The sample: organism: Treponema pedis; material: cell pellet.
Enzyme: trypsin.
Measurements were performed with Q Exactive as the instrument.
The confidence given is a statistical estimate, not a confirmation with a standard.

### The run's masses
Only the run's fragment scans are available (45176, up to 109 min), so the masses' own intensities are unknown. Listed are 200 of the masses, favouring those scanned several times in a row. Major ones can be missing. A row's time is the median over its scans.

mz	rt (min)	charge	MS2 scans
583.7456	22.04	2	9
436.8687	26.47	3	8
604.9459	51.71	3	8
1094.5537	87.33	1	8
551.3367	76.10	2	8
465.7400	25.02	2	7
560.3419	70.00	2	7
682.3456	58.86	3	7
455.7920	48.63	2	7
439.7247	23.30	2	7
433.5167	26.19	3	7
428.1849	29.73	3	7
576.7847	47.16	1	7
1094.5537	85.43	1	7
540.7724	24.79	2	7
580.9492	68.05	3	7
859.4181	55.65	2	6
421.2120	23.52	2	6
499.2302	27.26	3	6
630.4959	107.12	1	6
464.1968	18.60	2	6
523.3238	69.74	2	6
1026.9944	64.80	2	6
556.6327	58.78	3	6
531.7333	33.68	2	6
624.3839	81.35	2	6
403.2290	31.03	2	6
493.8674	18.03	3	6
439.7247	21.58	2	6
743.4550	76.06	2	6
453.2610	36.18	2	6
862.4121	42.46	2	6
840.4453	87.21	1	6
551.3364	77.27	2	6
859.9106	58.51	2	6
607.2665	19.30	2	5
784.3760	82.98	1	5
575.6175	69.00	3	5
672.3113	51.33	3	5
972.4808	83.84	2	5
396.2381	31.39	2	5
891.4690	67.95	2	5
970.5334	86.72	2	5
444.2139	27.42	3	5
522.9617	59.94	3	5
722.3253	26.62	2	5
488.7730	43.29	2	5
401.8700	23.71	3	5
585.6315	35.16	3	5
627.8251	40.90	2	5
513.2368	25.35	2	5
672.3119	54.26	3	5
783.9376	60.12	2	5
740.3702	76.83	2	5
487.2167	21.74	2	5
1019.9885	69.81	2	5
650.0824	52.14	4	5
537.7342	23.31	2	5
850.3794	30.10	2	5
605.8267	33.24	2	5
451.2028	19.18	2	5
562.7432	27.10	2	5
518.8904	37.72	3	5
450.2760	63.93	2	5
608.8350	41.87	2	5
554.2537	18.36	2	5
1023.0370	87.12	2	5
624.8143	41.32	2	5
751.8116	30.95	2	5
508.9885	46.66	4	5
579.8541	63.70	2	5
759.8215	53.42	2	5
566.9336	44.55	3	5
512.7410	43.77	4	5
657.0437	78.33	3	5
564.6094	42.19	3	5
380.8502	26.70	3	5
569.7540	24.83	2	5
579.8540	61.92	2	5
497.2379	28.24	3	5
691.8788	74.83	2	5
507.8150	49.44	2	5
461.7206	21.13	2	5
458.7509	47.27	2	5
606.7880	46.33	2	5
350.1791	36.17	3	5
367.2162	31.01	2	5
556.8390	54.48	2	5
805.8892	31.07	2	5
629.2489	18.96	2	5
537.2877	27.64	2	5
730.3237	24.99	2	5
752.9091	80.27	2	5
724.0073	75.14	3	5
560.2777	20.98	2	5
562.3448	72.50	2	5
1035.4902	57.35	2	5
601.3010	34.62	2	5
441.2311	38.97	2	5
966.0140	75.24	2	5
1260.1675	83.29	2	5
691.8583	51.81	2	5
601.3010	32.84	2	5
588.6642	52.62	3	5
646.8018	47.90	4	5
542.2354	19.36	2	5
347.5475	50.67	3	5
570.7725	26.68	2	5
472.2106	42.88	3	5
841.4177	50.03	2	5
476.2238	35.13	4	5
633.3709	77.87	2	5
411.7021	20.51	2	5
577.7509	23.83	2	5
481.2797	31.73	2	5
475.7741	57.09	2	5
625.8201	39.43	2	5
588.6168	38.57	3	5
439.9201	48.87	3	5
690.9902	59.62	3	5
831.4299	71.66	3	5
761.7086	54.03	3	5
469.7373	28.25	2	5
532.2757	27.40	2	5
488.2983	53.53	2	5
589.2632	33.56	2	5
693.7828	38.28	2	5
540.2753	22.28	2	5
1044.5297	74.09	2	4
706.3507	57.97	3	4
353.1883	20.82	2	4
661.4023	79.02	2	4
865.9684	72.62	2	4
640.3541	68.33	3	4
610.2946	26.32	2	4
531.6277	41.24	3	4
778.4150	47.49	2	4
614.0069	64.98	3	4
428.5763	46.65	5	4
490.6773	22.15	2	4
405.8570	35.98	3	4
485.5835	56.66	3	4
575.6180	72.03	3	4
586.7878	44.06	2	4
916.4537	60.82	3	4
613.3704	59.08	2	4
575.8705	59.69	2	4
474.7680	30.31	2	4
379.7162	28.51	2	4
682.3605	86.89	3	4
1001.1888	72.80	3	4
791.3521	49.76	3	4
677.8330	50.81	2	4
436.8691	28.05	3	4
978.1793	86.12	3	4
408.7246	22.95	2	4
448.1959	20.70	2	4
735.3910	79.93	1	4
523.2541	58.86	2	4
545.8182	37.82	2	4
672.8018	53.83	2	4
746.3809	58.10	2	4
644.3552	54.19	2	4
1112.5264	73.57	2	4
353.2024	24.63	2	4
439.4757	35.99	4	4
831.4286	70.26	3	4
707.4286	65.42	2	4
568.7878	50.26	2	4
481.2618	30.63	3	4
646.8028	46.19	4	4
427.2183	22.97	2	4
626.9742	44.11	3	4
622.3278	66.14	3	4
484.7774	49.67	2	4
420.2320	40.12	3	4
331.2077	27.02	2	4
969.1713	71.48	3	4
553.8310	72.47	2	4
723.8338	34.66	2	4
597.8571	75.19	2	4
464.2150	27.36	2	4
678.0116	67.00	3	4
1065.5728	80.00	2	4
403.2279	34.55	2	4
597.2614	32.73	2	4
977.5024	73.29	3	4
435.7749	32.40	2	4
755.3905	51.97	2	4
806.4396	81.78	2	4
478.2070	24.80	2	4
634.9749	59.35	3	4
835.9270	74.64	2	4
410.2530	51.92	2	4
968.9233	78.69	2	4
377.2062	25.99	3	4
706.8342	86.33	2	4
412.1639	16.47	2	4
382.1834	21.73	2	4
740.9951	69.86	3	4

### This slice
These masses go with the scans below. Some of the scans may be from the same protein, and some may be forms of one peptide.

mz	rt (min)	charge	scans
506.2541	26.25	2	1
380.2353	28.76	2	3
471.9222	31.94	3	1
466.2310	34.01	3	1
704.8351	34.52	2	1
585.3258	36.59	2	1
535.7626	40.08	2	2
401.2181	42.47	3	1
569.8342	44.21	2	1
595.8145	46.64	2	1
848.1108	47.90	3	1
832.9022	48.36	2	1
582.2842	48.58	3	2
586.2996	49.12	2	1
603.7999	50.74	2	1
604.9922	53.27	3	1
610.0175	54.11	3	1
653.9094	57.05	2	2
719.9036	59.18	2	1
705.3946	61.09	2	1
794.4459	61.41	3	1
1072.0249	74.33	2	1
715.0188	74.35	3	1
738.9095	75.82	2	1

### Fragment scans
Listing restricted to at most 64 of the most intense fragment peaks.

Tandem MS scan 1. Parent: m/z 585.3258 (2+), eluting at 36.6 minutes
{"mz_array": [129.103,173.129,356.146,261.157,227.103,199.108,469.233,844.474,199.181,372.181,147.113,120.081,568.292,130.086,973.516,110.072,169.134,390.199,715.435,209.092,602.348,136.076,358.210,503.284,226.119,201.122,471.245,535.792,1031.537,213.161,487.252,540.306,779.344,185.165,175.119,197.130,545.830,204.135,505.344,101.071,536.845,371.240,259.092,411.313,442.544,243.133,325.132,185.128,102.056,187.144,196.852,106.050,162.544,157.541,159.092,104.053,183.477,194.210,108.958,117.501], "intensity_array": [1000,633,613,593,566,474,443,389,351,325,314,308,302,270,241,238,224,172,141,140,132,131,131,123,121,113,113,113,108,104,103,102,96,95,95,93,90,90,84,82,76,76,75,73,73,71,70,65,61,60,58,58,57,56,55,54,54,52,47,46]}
Candidates, best first:
#1 VPEELVIENK 0.99
Protein: Transcription termination/antitermination protein NusG (nusG, S6A7Z4, Treponema pedis)
Fragment matches: 147.113 -> y(1), 261.157 -> y(2), 390.199 -> y(3), 503.284 -> y(4), 602.348 -> y(5), 715.435 -> y(6), 844.474 -> y(7), 973.516 -> y(8), 535.792 -> y(9)²⁺, 197.130 -> b(2), 568.292 -> b(5), 129.103 -> y(1)-H2O, 130.086 -> y(1)-NH3, 372.181 -> y(3)-H2O, 169.134 -> a(2), 540.306 -> a(5), 356.146 -> PEE internal, 469.233 -> PEEL internal, 471.245 -> EELV internal, 102.056 -> immonium E

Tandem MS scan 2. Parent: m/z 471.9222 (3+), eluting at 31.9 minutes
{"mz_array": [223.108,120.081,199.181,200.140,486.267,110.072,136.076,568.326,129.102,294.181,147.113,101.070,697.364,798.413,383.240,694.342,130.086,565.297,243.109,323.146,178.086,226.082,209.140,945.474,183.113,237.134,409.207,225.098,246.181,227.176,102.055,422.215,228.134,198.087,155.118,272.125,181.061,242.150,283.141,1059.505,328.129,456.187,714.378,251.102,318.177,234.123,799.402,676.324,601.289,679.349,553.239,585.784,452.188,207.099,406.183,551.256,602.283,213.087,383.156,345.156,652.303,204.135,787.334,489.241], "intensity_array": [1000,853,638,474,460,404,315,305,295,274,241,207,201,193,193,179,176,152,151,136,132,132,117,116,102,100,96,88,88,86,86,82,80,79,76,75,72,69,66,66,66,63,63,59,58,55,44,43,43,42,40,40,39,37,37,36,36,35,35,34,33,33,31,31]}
Candidates, best first:
#1 LIQNFTEGQHVK 0.99
Protein: Transcription termination/antitermination protein NusG (nusG, S6A7Z4, Treponema pedis)
Fragment matches: 147.113 -> y(1), 246.181 -> y(2), 383.240 -> y(3), 568.326 -> y(5), 697.364 -> y(6), 798.413 -> y(7), 945.474 -> y(8), 227.176 -> b(2), 129.102 -> y(1)-H2O, 130.086 -> y(1)-NH3, 679.349 -> y(6)-H2O, 585.784 -> y(10)-NH3²⁺, 199.181 -> a(2), 323.146 -> GQH internal, 422.215 -> GQHV internal, 452.188 -> EGQH internal, 101.070 -> immonium Q, 102.055 -> immonium E, 110.072 -> immonium H, 120.081 -> immonium F

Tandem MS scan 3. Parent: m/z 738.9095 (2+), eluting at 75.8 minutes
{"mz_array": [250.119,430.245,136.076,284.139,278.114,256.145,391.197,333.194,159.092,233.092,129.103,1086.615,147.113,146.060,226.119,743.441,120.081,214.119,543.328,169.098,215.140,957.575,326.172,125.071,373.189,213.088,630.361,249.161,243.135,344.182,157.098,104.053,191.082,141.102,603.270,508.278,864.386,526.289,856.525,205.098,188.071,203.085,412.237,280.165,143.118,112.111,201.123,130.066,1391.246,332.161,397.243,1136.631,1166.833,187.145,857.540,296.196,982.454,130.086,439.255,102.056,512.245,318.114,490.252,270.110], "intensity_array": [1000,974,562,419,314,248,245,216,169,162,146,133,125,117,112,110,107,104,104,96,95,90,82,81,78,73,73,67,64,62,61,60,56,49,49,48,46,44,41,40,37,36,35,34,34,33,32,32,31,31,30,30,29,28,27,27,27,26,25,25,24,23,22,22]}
Candidates, best first:
#1 NYLETILSLPWK 0.99
Protein: Lon protease (lon, S5ZQV9, Treponema pedis)
Fragment matches: 147.113 -> y(1), 333.194 -> y(2), 430.245 -> y(3), 543.328 -> y(4), 630.361 -> y(5), 743.441 -> y(6), 856.525 -> y(7), 957.575 -> y(8), 1086.615 -> y(9), 278.114 -> b(2), 391.197 -> b(3), 129.103 -> y(1)-H2O, 130.086 -> y(1)-NH3, 412.237 -> y(3)-H2O, 373.189 -> b(3)-H2O, 603.270 -> b(5)-H2O, 250.119 -> a(2), 187.145 -> TI-CO internal, 201.123 -> LS internal, 215.140 -> TI internal, 243.135 -> LE internal, 256.145 -> PW-CO internal, 284.139 -> PW internal, 326.172 -> LET-H2O internal, 344.182 -> LET internal, 102.056 -> immonium E, 136.076 -> immonium Y, 159.092 -> immonium W

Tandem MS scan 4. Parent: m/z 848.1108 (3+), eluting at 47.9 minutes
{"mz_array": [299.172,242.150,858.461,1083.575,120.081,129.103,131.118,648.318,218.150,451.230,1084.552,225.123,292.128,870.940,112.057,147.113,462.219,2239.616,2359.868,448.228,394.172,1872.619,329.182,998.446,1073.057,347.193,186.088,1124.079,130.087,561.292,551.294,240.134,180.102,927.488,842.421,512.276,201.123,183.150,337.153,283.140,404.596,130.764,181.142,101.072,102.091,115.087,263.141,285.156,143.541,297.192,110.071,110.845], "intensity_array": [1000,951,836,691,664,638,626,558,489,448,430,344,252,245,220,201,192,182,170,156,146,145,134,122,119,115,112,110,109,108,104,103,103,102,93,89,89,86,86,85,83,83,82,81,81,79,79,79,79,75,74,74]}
Candidates, best first:
#1 IQGVSGFLGTAGNEKPQPISVDEAK 0.99
Protein: Transcription termination/antitermination protein NusG (nusG, S6A7Z4, Treponema pedis)
Fragment matches: 147.113 -> y(1), 218.150 -> y(2), 347.193 -> y(3), 462.219 -> y(4), 561.292 -> y(5), 648.318 -> y(6), 858.461 -> y(8), 1083.575 -> y(10), 842.421 -> y(16)²⁺, 870.940 -> y(17)²⁺, 927.488 -> y(18)²⁺, 1073.057 -> y(21)²⁺, 242.150 -> b(2), 299.172 -> b(3), 129.103 -> y(1)-H2O, 130.087 -> y(1)-NH3, 201.123 -> y(2)-NH3, 329.182 -> y(3)-H2O, 225.123 -> b(2)-NH3, 186.088 -> QG internal, 285.156 -> QGV internal, 292.128 -> SGF internal, 512.276 -> PISVD internal, 101.072 -> immonium Q, 120.081 -> immonium F

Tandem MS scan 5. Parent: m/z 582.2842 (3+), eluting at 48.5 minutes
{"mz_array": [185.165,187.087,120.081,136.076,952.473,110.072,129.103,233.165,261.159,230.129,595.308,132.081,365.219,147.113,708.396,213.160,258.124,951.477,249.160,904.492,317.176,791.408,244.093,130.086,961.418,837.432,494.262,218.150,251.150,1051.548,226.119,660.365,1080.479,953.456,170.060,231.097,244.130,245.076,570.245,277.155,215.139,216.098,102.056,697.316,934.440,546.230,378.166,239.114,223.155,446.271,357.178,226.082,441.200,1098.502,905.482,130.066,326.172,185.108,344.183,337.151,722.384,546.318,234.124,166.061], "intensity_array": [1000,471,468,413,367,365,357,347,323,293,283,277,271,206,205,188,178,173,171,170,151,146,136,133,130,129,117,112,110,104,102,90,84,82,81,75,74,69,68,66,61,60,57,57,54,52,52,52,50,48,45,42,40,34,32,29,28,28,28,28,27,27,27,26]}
Candidates, best first:
#1 AWYILHTYSGYENK 0.90
Protein: Transcription termination/antitermination protein NusG (nusG, S6A7Z4, Treponema pedis)
Fragment matches: 147.113 -> y(1), 261.159 -> y(2), 697.316 -> y(6), 961.418 -> y(8), 1098.502 -> y(9), 258.124 -> b(2), 129.103 -> y(1)-H2O, 130.086 -> y(1)-NH3, 244.130 -> y(2)-NH3, 187.087 -> y(3)-NH3²⁺, 1080.479 -> y(9)-H2O, 230.129 -> a(2), 102.056 -> immonium E, 110.072 -> immonium H, 136.076 -> immonium Y

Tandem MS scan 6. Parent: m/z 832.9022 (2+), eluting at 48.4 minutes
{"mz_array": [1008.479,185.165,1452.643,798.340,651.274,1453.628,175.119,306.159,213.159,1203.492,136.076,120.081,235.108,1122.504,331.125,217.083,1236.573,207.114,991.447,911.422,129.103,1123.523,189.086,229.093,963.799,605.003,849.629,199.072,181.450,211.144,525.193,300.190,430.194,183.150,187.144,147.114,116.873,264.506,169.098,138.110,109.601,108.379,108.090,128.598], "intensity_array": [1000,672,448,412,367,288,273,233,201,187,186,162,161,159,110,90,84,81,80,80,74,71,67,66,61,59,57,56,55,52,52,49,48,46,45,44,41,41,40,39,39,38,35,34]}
Candidates, best first:
#1 VISENNPLFSEEMR 0.99
Protein: Lon protease (lon, S5ZQV9, Treponema pedis)
Fragment matches: 175.119 -> y(1), 306.159 -> y(2), 651.274 -> y(5), 798.340 -> y(6), 911.422 -> y(7), 1008.479 -> y(8), 1122.504 -> y(9), 1236.573 -> y(10), 1452.643 -> y(12), 213.159 -> b(2), 300.190 -> b(3), 991.447 -> y(8)-NH3, 185.165 -> a(2), 183.150 -> PL-CO internal, 189.086 -> SE-CO internal, 199.072 -> SE-H2O internal, 207.114 -> FS-CO internal, 211.144 -> PL internal, 217.083 -> SE internal, 229.093 -> NN internal, 235.108 -> FS internal, 331.125 -> SEN internal, 120.081 -> immonium F

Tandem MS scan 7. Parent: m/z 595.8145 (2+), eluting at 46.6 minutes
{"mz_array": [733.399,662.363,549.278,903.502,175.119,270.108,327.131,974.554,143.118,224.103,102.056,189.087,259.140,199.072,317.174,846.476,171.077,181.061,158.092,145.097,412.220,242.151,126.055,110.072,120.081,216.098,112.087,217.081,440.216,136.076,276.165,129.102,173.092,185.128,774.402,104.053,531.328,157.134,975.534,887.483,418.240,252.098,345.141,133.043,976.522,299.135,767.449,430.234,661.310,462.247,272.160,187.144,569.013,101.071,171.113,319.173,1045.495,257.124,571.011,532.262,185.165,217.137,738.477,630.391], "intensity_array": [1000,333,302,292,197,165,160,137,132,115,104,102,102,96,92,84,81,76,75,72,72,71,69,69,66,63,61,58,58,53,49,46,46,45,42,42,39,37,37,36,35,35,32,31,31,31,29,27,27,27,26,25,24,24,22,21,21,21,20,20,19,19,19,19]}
Candidates, best first:
#1 ESAGIALSWTR 0.99
Protein: Lon protease (lon, S5ZQV9, Treponema pedis)
Fragment matches: 175.119 -> y(1), 276.165 -> y(2), 462.247 -> y(3), 549.278 -> y(4), 662.363 -> y(5), 733.399 -> y(6), 846.476 -> y(7), 903.502 -> y(8), 974.554 -> y(9), 217.081 -> b(2), 345.141 -> b(4), 158.092 -> y(1)-NH3, 259.140 -> y(2)-NH3, 199.072 -> b(2)-H2O, 270.108 -> b(3)-H2O, 327.131 -> b(4)-H2O, 440.216 -> b(5)-H2O, 102.056 -> a(1), 189.087 -> a(2), 143.118 -> GI-CO internal, 157.134 -> IA-CO internal, 171.113 -> GI internal, 185.128 -> IA internal, 216.098 -> SAG internal, 242.151 -> AGI internal, 272.160 -> ALS internal, 112.087 -> immonium R-NH3

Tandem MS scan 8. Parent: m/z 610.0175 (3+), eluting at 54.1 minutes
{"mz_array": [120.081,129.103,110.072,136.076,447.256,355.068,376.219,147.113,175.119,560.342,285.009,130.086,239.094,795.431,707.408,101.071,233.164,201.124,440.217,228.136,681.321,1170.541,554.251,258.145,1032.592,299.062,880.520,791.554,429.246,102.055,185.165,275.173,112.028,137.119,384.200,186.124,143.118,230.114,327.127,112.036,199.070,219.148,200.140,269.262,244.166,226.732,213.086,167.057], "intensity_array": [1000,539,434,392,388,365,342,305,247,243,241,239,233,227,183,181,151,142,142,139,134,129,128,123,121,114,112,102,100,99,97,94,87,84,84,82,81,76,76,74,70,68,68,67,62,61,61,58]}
Candidates, best first:
#1 KINLPDGGLNVFIATQK 0.90
Protein: Lon protease (lon, S5ZQV9, Treponema pedis)
Fragment matches: 147.113 -> y(1), 275.173 -> y(2), 376.219 -> y(3), 447.256 -> y(4), 560.342 -> y(5), 707.408 -> y(6), 795.431 -> b(8), 129.103 -> y(1)-H2O, 130.086 -> y(1)-NH3, 258.145 -> y(2)-NH3, 429.246 -> y(4)-H2O, 228.136 -> GGL internal, 327.127 -> PDGG internal, 440.217 -> NLPD internal, 101.071 -> immonium Q, 120.081 -> immonium F

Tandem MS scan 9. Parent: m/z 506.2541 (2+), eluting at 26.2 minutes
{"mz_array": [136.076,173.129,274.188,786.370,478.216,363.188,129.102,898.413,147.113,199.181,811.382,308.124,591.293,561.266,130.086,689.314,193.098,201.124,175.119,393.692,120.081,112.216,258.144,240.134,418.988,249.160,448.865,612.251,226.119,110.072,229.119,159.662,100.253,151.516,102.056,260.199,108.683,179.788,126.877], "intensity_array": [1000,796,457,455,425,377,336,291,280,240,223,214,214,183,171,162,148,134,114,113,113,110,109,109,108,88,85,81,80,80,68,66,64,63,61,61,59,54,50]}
Candidates, best first:
#1 LSGYIDSEK 0.99
Protein: Lon protease (lon, S5ZQV9, Treponema pedis)
Fragment matches: 147.113 -> y(1), 363.188 -> y(3), 478.216 -> y(4), 591.293 -> y(5), 811.382 -> y(7), 898.413 -> y(8), 201.124 -> b(2), 258.144 -> b(3), 129.102 -> y(1)-H2O, 130.086 -> y(1)-NH3, 240.134 -> b(3)-H2O, 173.129 -> a(2), 229.119 -> ID internal, 308.124 -> SGY internal, 102.056 -> immonium E, 136.076 -> immonium Y

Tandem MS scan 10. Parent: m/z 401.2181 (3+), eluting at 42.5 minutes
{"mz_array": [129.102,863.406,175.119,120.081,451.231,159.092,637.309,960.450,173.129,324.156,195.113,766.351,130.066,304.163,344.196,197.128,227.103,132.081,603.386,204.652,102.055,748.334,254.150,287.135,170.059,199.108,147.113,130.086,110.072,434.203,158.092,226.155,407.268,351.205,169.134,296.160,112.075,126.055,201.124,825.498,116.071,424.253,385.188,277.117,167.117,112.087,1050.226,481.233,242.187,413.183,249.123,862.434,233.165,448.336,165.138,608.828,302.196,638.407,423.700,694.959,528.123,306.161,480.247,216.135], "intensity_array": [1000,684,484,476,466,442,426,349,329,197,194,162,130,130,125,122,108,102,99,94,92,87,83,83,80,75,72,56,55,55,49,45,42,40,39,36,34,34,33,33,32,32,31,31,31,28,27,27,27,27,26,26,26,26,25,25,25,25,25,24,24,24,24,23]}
Candidates, best first:
#1 IKPPEWFER 0.99
Protein: Lon protease (lon, S5ZQV9, Treponema pedis)
Fragment matches: 175.119 -> y(1), 304.163 -> y(2), 451.231 -> y(3), 637.309 -> y(4), 766.351 -> y(5), 863.406 -> y(6), 242.187 -> b(2), 158.092 -> y(1)-NH3, 287.135 -> y(2)-NH3, 434.203 -> y(3)-NH3, 167.117 -> PP-CO internal, 195.113 -> PP internal, 199.108 -> PE-CO internal, 226.155 -> KP internal, 227.103 -> PE internal, 249.123 -> FE-CO internal, 277.117 -> FE internal, 324.156 -> PPE internal, 413.183 -> PEW internal, 102.055 -> immonium E, 112.087 -> immonium R-NH3, 120.081 -> immonium F, 159.092 -> immonium W

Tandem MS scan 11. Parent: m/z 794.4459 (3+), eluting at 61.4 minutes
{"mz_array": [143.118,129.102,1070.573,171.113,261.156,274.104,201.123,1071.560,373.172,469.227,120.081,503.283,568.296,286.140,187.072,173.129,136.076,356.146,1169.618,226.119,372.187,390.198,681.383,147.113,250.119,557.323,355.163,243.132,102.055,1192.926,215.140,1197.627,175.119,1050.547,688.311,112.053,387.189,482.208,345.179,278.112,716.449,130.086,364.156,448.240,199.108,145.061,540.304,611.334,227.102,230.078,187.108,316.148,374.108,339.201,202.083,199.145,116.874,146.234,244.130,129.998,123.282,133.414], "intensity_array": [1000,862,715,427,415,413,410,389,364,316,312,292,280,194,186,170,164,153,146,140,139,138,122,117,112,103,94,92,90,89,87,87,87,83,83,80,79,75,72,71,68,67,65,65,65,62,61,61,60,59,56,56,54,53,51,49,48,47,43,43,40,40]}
Relative to scan 1, the neutral mass is about 1211.68 Da heavier. The peaks in common include that scan's y(1), y(2), y(3) and y(4).
Candidates, best first:
#1 GLISGEVVTDIKVPEELVIENK 0.90
Protein: Transcription termination/antitermination protein NusG (nusG, S6A7Z4, Treponema pedis)
Fragment matches: 147.113 -> y(1), 261.156 -> y(2), 390.198 -> y(3), 503.283 -> y(4), 1070.573 -> y(9), 171.113 -> b(2), 129.102 -> y(1)-H2O, 130.086 -> y(1)-NH3, 244.130 -> y(2)-NH3, 372.187 -> y(3)-H2O, 373.172 -> y(3)-NH3, 143.118 -> a(2), 274.104 -> SGE internal, 286.140 -> GEV internal, 316.148 -> VTD internal, 356.146 -> PEE internal, 387.189 -> ISGE internal, 469.227 -> PEEL internal, 568.296 -> PEELV internal, 681.383 -> PEELVI internal, 102.055 -> immonium E

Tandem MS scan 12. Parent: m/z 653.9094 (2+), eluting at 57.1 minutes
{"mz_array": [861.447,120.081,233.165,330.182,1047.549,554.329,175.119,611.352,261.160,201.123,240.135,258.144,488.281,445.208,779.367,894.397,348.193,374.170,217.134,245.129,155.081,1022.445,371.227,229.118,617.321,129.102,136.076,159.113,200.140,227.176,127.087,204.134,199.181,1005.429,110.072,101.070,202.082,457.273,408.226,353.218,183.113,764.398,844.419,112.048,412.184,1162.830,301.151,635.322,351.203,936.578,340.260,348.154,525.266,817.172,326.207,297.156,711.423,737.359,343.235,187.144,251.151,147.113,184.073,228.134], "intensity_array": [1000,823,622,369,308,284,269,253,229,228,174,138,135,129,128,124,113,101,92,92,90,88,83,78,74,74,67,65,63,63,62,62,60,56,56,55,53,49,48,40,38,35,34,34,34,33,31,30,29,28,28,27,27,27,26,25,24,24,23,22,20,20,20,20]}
Candidates, best first:
#1 GSIILLVGPPGVGK 0.75
#2 GSILLLVGPPGVGK 0.10
These differ only by I and L, which have the same mass.
Protein: Lon protease (lon, S5ZQV9, Treponema pedis)
Fragment matches, assuming the first: 147.113 -> y(1), 204.134 -> y(2), 457.273 -> y(5), 554.329 -> y(6), 611.352 -> y(7), 936.578 -> y(10), 258.144 -> b(3), 371.227 -> b(4), 129.102 -> y(1)-H2O, 240.135 -> b(3)-H2O, 353.218 -> b(4)-H2O, 343.235 -> a(4)

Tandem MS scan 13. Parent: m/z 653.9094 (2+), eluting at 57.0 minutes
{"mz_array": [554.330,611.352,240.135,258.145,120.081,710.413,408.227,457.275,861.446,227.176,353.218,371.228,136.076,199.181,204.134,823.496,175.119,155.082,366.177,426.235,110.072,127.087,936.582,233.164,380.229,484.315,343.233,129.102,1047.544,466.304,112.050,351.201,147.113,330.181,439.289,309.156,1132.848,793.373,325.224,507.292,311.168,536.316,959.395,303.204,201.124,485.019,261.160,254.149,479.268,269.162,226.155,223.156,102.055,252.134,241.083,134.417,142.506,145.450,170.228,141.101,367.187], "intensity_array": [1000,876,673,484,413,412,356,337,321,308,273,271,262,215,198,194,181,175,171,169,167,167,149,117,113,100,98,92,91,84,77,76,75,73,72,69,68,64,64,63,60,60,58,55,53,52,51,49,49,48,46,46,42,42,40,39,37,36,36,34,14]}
Candidates, best first:
#1 GSIILLVGPPGVGK 0.85
#2 GSILLLVGPPGVGK 0.15
These differ only by I and L, which have the same mass.
Protein: Lon protease (lon, S5ZQV9, Treponema pedis)
Fragment matches, assuming the first: 147.113 -> y(1), 204.134 -> y(2), 303.204 -> y(3), 457.275 -> y(5), 554.330 -> y(6), 611.352 -> y(7), 710.413 -> y(8), 823.496 -> y(9), 936.582 -> y(10), 258.145 -> b(3), 371.228 -> b(4), 484.315 -> b(5), 129.102 -> y(1)-H2O, 240.135 -> b(3)-H2O, 353.218 -> b(4)-H2O, 466.304 -> b(5)-H2O, 343.233 -> a(4), 127.087 -> GP-CO internal, 155.082 -> GP internal, 199.181 -> II-CO internal, 201.124 -> SI internal, 227.176 -> II internal, 252.134 -> GPP internal, 254.149 -> VGP internal, 309.156 -> GPPG internal, 351.201 -> VGPP internal, 408.227 -> PPGVG internal

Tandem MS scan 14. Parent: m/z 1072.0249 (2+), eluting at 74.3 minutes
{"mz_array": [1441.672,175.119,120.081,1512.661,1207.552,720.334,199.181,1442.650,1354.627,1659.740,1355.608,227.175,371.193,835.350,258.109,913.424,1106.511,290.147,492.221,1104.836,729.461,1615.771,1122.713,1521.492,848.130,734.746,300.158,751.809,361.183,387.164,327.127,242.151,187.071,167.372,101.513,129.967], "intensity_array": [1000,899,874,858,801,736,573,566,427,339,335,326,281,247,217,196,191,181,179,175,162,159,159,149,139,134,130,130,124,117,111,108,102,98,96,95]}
Candidates, best first:
#1 IIEGAFASFTGTIDEVMADR 0.99
Protein: Transcription termination/antitermination protein NusG (nusG, S6A7Z4, Treponema pedis)
Fragment matches: 175.119 -> y(1), 290.147 -> y(2), 361.183 -> y(3), 492.221 -> y(4), 720.334 -> y(6), 835.350 -> y(7), 1106.511 -> y(10), 1207.552 -> y(11), 1354.627 -> y(12), 1441.672 -> y(13), 227.175 -> b(2), 199.181 -> a(2), 187.071 -> EG internal, 258.109 -> EGA internal, 371.193 -> IEGA internal, 120.081 -> immonium F

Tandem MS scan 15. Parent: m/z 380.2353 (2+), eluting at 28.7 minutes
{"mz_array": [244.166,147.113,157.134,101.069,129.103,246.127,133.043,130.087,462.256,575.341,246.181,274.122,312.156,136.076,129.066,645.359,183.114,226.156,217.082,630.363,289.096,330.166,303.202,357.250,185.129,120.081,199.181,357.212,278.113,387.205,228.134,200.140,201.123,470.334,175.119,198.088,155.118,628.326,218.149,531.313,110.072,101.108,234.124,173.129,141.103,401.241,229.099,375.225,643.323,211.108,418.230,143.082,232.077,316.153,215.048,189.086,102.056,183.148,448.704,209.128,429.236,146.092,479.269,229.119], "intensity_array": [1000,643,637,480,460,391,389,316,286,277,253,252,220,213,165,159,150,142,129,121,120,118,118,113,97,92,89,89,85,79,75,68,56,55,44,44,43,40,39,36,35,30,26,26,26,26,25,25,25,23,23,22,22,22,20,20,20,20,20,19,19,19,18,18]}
Candidates, best first:
#1 ALISEVK 0.85
Protein: Lon protease (lon, S5ZQV9, Treponema pedis)
Fragment matches: 147.113 -> y(1), 246.181 -> y(2), 375.225 -> y(3), 462.256 -> y(4), 575.341 -> y(5), 185.129 -> b(2), 129.103 -> y(1)-H2O, 130.087 -> y(1)-NH3, 357.212 -> y(3)-H2O, 157.134 -> a(2), 312.156 -> ISE-H2O internal, 316.153 -> SEV internal, 330.166 -> ISE internal, 429.236 -> ISEV internal, 101.108 -> immonium K, 102.056 -> immonium E
Likely co-fragmented peptide: GAC(+57.02)LLPK, charge 2, m/z 379.72; its peaks: 129.066 -> b(2), 244.166 -> y(2), 289.096 -> b(3), 357.250 -> y(3), 470.334 -> y(4), 630.363 -> y(5)

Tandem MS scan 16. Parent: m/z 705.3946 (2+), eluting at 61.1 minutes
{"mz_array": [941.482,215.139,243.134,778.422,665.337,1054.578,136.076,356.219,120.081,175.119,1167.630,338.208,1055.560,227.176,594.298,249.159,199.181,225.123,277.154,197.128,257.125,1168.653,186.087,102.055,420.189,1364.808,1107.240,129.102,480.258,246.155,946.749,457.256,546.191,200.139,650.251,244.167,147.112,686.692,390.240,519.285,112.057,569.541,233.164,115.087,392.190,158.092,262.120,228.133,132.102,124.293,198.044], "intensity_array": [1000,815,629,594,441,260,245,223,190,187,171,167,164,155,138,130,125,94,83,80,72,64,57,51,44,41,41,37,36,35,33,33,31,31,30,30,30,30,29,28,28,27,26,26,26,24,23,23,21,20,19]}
Candidates, best first:
#1 EILLYIANAYAR 0.99
Protein: Lon protease (lon, S5ZQV9, Treponema pedis)
Fragment matches: 175.119 -> y(1), 246.155 -> y(2), 480.258 -> y(4), 594.298 -> y(5), 665.337 -> y(6), 778.422 -> y(7), 941.482 -> y(8), 1054.578 -> y(9), 243.134 -> b(2), 356.219 -> b(3), 158.092 -> y(1)-NH3, 392.190 -> y(3)-NH3, 225.123 -> b(2)-H2O, 338.208 -> b(3)-H2O, 102.055 -> a(1), 215.139 -> a(2), 186.087 -> AN internal, 199.181 -> IL-CO internal, 227.176 -> IL internal, 249.159 -> LY-CO internal, 257.125 -> ANA internal, 277.154 -> LY internal, 390.240 -> LLY internal, 420.189 -> ANAY internal, 136.076 -> immonium Y

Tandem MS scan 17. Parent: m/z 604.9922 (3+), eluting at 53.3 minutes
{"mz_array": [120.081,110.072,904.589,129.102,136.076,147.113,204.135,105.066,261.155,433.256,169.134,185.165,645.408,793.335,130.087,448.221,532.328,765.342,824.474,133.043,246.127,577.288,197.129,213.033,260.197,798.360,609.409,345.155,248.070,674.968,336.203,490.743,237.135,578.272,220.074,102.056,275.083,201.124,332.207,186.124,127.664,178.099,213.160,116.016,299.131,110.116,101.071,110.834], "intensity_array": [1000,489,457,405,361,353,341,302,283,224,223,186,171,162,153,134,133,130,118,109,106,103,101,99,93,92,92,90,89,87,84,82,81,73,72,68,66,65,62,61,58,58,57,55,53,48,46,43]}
Candidates, best first: unidentified

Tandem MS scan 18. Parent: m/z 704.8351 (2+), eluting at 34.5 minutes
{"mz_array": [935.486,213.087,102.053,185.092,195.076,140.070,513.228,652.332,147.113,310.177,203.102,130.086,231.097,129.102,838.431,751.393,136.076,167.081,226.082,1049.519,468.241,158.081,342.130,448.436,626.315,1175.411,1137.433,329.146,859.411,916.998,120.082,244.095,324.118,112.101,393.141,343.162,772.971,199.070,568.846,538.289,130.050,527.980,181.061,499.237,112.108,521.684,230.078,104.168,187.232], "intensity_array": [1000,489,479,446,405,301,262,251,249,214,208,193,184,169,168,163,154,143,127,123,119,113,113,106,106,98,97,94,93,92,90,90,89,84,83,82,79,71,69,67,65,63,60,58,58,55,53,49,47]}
Candidates, best first:
#1 ETENPSVNDLYK 0.99
Protein: Lon protease (lon, S5ZQV9, Treponema pedis)
Fragment matches: 147.113 -> y(1), 310.177 -> y(2), 538.289 -> y(4), 652.332 -> y(5), 751.393 -> y(6), 838.431 -> y(7), 935.486 -> y(8), 468.241 -> y(8)²⁺, 1049.519 -> y(9), 231.097 -> b(2), 129.102 -> y(1)-H2O, 130.086 -> y(1)-NH3, 213.087 -> b(2)-H2O, 342.130 -> b(3)-H2O, 102.053 -> a(1), 203.102 -> a(2), 167.081 -> PS-H2O internal, 185.092 -> PS internal, 226.082 -> EN-H2O internal, 230.078 -> ND internal, 244.095 -> EN internal, 329.146 -> VND internal, 343.162 -> NDL internal, 513.228 -> PSVND internal, 626.315 -> PSVNDL internal, 136.076 -> immonium Y

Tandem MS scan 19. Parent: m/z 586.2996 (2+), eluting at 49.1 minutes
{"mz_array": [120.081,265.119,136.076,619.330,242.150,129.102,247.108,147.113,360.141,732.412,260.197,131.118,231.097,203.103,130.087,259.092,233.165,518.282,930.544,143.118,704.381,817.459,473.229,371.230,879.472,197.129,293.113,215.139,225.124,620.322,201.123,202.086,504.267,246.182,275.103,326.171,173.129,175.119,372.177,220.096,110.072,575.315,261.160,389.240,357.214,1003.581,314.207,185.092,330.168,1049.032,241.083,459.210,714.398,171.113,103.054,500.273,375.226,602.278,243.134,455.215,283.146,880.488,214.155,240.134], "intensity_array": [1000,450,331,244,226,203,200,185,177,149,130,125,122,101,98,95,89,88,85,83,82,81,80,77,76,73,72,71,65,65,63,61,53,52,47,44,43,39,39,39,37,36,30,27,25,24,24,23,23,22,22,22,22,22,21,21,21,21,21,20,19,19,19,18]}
Candidates, best first:
#1 EYFLTEELK 0.99
Protein: Lon protease (lon, S5ZQV9, Treponema pedis)
Fragment matches: 147.113 -> y(1), 260.197 -> y(2), 389.240 -> y(3), 518.282 -> y(4), 619.330 -> y(5), 732.412 -> y(6), 293.113 -> b(2), 129.102 -> y(1)-H2O, 130.087 -> y(1)-NH3, 371.230 -> y(3)-H2O, 500.273 -> y(4)-H2O, 714.398 -> y(6)-H2O, 275.103 -> b(2)-H2O, 265.119 -> a(2), 197.129 -> LT-H2O internal, 203.103 -> TE-CO internal, 215.139 -> LT internal, 225.124 -> EL-H2O internal, 231.097 -> TE internal, 233.165 -> FL-CO internal, 241.083 -> EE-H2O internal, 243.134 -> EL internal, 259.092 -> EE internal, 261.160 -> FL internal, 360.141 -> TEE internal, 372.177 -> EEL internal, 120.081 -> immonium F, 136.076 -> immonium Y

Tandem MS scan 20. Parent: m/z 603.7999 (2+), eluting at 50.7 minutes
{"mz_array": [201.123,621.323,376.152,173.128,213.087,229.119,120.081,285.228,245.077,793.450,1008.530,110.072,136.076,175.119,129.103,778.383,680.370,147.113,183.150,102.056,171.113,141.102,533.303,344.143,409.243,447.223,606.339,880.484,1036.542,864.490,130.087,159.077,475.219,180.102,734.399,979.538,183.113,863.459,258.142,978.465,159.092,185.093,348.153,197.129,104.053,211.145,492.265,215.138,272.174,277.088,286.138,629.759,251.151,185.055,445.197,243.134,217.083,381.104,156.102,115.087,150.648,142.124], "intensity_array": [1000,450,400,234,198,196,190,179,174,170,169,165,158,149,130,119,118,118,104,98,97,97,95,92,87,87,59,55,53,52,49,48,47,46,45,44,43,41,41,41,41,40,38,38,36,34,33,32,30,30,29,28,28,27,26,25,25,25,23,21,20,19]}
Candidates, best first:
#1 DLDEIPDYVK 0.99
Protein: Lon protease (lon, S5ZQV9, Treponema pedis)
Fragment matches: 147.113 -> y(1), 409.243 -> y(3), 621.323 -> y(5), 734.399 -> y(6), 863.459 -> y(7), 978.465 -> y(8), 229.119 -> b(2), 344.143 -> b(3), 129.103 -> y(1)-H2O, 130.087 -> y(1)-NH3, 201.123 -> a(2), 376.152 -> PDY internal, 475.219 -> PDYV internal, 102.056 -> immonium E, 136.076 -> immonium Y

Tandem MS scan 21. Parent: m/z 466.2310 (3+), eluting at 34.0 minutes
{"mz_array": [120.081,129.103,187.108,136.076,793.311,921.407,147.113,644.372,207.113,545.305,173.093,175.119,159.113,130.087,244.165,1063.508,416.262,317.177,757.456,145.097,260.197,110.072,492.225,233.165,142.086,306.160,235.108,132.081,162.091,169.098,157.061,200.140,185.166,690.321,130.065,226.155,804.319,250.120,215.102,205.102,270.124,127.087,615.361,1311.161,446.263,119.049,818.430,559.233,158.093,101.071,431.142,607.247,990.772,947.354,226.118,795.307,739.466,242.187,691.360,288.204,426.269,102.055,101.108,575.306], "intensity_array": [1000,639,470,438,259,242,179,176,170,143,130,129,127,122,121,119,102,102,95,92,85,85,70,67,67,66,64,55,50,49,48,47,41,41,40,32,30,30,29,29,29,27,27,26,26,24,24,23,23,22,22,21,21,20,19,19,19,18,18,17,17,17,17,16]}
Candidates, best first:
#1 FSVGGMKDEGEIK 0.99
Protein: Lon protease (lon, S5ZQV9, Treponema pedis)
Fragment matches: 147.113 -> y(1), 260.197 -> y(2), 446.263 -> y(4), 575.306 -> y(5), 690.321 -> y(6), 818.430 -> y(7), 1063.508 -> y(10), 235.108 -> b(2), 129.103 -> y(1)-H2O, 130.087 -> y(1)-NH3, 242.187 -> y(2)-H2O, 207.113 -> a(2), 431.142 -> DEGE internal, 101.108 -> immonium K, 102.055 -> immonium E, 120.081 -> immonium F
Likely co-fragmented peptide: TAIVEGLAR, charge 2, m/z 465.28; its peaks: 173.093 -> b(2), 175.119 -> y(1), 416.262 -> y(4), 545.305 -> y(5), 644.372 -> y(6), 757.456 -> y(7)

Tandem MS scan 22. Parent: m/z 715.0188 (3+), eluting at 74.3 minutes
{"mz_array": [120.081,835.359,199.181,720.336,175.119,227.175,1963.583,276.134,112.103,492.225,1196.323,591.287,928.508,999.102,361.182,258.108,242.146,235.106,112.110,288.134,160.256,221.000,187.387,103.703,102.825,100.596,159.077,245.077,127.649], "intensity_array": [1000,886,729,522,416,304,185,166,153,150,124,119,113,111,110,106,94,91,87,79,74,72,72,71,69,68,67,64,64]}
Same neutral mass as scan 14, at another charge and at about the same time. Shared peaks include scan 14's b(2), y(1), y(3), y(4), y(6) and y(7).
Candidates, best first:
#1 IIEGAFASFTGTIDEVMADR 0.90
Protein: Transcription termination/antitermination protein NusG (nusG, S6A7Z4, Treponema pedis)
Fragment matches: 175.119 -> y(1), 361.182 -> y(3), 492.225 -> y(4), 591.287 -> y(5), 720.336 -> y(6), 835.359 -> y(7), 227.175 -> b(2), 199.181 -> a(2), 159.077 -> AS internal, 235.106 -> SF internal, 245.077 -> DE internal, 258.108 -> EGA internal, 276.134 -> GAF internal, 120.081 -> immonium F

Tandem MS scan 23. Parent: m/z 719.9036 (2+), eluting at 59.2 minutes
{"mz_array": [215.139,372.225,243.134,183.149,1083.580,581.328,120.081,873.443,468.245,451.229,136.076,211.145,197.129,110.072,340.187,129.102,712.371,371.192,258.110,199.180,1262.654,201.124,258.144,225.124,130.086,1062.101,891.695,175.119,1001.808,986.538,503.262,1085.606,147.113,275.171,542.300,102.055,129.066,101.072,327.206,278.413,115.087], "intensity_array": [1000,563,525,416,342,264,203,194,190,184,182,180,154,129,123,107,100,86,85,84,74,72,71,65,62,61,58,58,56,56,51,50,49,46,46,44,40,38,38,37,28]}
Candidates, best first:
#1 EIIPIEQLMPQK 0.99
Protein: Lon protease (lon, S5ZQV9, Treponema pedis)
Fragment matches: 147.113 -> y(1), 275.171 -> y(2), 372.225 -> y(3), 503.262 -> y(4), 873.443 -> y(7), 986.538 -> y(8), 1083.580 -> y(9), 542.300 -> y(9)²⁺, 243.134 -> b(2), 129.102 -> y(1)-H2O, 130.086 -> y(1)-NH3, 258.144 -> y(2)-NH3, 225.124 -> b(2)-H2O, 102.055 -> a(1), 215.139 -> a(2), 183.149 -> IP-CO internal, 211.145 -> IP internal, 258.110 -> EQ internal, 340.187 -> PIE internal, 371.192 -> IEQ internal, 468.245 -> PIEQ internal, 581.328 -> PIEQL internal, 712.371 -> PIEQLM internal, 101.072 -> immonium Q

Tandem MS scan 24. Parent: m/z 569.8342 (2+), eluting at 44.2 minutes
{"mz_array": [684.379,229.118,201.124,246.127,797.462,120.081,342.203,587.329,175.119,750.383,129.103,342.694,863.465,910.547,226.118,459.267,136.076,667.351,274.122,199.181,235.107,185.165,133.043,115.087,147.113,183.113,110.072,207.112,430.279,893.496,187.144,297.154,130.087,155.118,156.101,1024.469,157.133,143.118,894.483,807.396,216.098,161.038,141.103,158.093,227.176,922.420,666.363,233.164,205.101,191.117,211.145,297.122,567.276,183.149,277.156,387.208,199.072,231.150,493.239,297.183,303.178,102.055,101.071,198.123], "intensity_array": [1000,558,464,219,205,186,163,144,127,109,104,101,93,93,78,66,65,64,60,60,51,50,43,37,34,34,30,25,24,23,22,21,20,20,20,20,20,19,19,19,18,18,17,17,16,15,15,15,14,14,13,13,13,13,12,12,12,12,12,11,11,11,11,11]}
Candidates, best first:
#1 DIIIPQANVR 0.99
Protein: Lon protease (lon, S5ZQV9, Treponema pedis)
Fragment matches: 175.119 -> y(1), 459.267 -> y(4), 587.329 -> y(5), 684.379 -> y(6), 342.694 -> y(6)²⁺, 797.462 -> y(7), 910.547 -> y(8), 229.118 -> b(2), 342.203 -> b(3), 158.093 -> y(1)-NH3, 667.351 -> y(6)-NH3, 201.124 -> a(2), 183.149 -> IP-CO internal, 198.123 -> PQ-CO internal, 199.181 -> II-CO internal, 211.145 -> IP internal, 226.118 -> PQ internal, 227.176 -> II internal, 297.154 -> PQA internal, 101.071 -> immonium Q

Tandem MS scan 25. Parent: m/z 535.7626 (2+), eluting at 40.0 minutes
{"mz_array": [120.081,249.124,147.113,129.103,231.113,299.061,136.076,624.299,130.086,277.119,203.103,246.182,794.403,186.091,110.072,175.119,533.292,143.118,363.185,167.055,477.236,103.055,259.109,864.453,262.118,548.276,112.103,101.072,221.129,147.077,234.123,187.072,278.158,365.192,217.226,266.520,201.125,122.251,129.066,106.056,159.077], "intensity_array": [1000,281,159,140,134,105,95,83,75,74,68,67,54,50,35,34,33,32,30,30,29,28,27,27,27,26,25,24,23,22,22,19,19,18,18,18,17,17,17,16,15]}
Candidates, best first:
#1 EFNFTGEVK 0.95
Protein: Lon protease (lon, S5ZQV9, Treponema pedis)
Fragment matches: 147.113 -> y(1), 246.182 -> y(2), 533.292 -> y(5), 794.403 -> y(7), 277.119 -> b(2), 129.103 -> y(1)-H2O, 130.086 -> y(1)-NH3, 259.109 -> b(2)-H2O, 249.124 -> a(2), 159.077 -> TG internal, 187.072 -> GE internal, 234.123 -> FN-CO internal, 262.118 -> FN internal, 120.081 -> immonium F

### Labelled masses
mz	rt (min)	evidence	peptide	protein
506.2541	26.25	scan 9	LSGYIDSEK	lon
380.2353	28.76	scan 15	ALISEVK	lon
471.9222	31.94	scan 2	LIQNFTEGQHVK	nusG
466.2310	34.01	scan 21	FSVGGMKDEGEIK	lon
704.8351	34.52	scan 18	ETENPSVNDLYK	lon
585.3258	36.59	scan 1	VPEELVIENK	nusG
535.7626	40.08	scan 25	EFNFTGEVK	lon
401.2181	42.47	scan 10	IKPPEWFER	lon
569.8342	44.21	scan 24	DIIIPQANVR	lon
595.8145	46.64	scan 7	ESAGIALSWTR	lon
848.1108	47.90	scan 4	IQGVSGFLGTAGNEKPQPISVDEAK	nusG
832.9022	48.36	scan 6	VISENNPLFSEEMR	lon
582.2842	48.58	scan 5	AWYILHTYSGYENK	nusG
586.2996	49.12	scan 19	EYFLTEELK	lon
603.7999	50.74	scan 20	DLDEIPDYVK	lon
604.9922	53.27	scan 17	no label	-
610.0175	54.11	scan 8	KINLPDGGLNVFIATQK	lon
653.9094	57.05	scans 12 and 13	GSIILLVGPPGVGK	lon
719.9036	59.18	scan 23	EIIPIEQLMPQK	lon
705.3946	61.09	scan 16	EILLYIANAYAR	lon
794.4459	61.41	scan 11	GLISGEVVTDIKVPEELVIENK	nusG
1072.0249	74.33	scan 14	IIEGAFASFTGTIDEVMADR	nusG
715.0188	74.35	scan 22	IIEGAFASFTGTIDEVMADR	nusG
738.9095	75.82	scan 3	NYLETILSLPWK	lon

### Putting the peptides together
- Scans 1, 2, 4, 5, 11, 14 and 22: 6 peptides of Transcription termination/antitermination protein NusG (nusG, S6A7Z4, Treponema pedis). These scans cover residues 4-17, 29-50, 87-111 and 128-159 of its 185 residues.
- Scans 3, 6, 7, 8, 9, 10, 12, 13, 15, 16, 18, 19, 20, 21, 23, 24 and 25: 16 peptides of Lon protease (lon, S5ZQV9, Treponema pedis). These scans cover residues 6-17, 65-76, 86-102, 139-159, 233-241, 267-275, 300-311, 356-369, 387-399, 498-506, 534-545, 646-656, 664-672 and 744-763 of its 789 residues.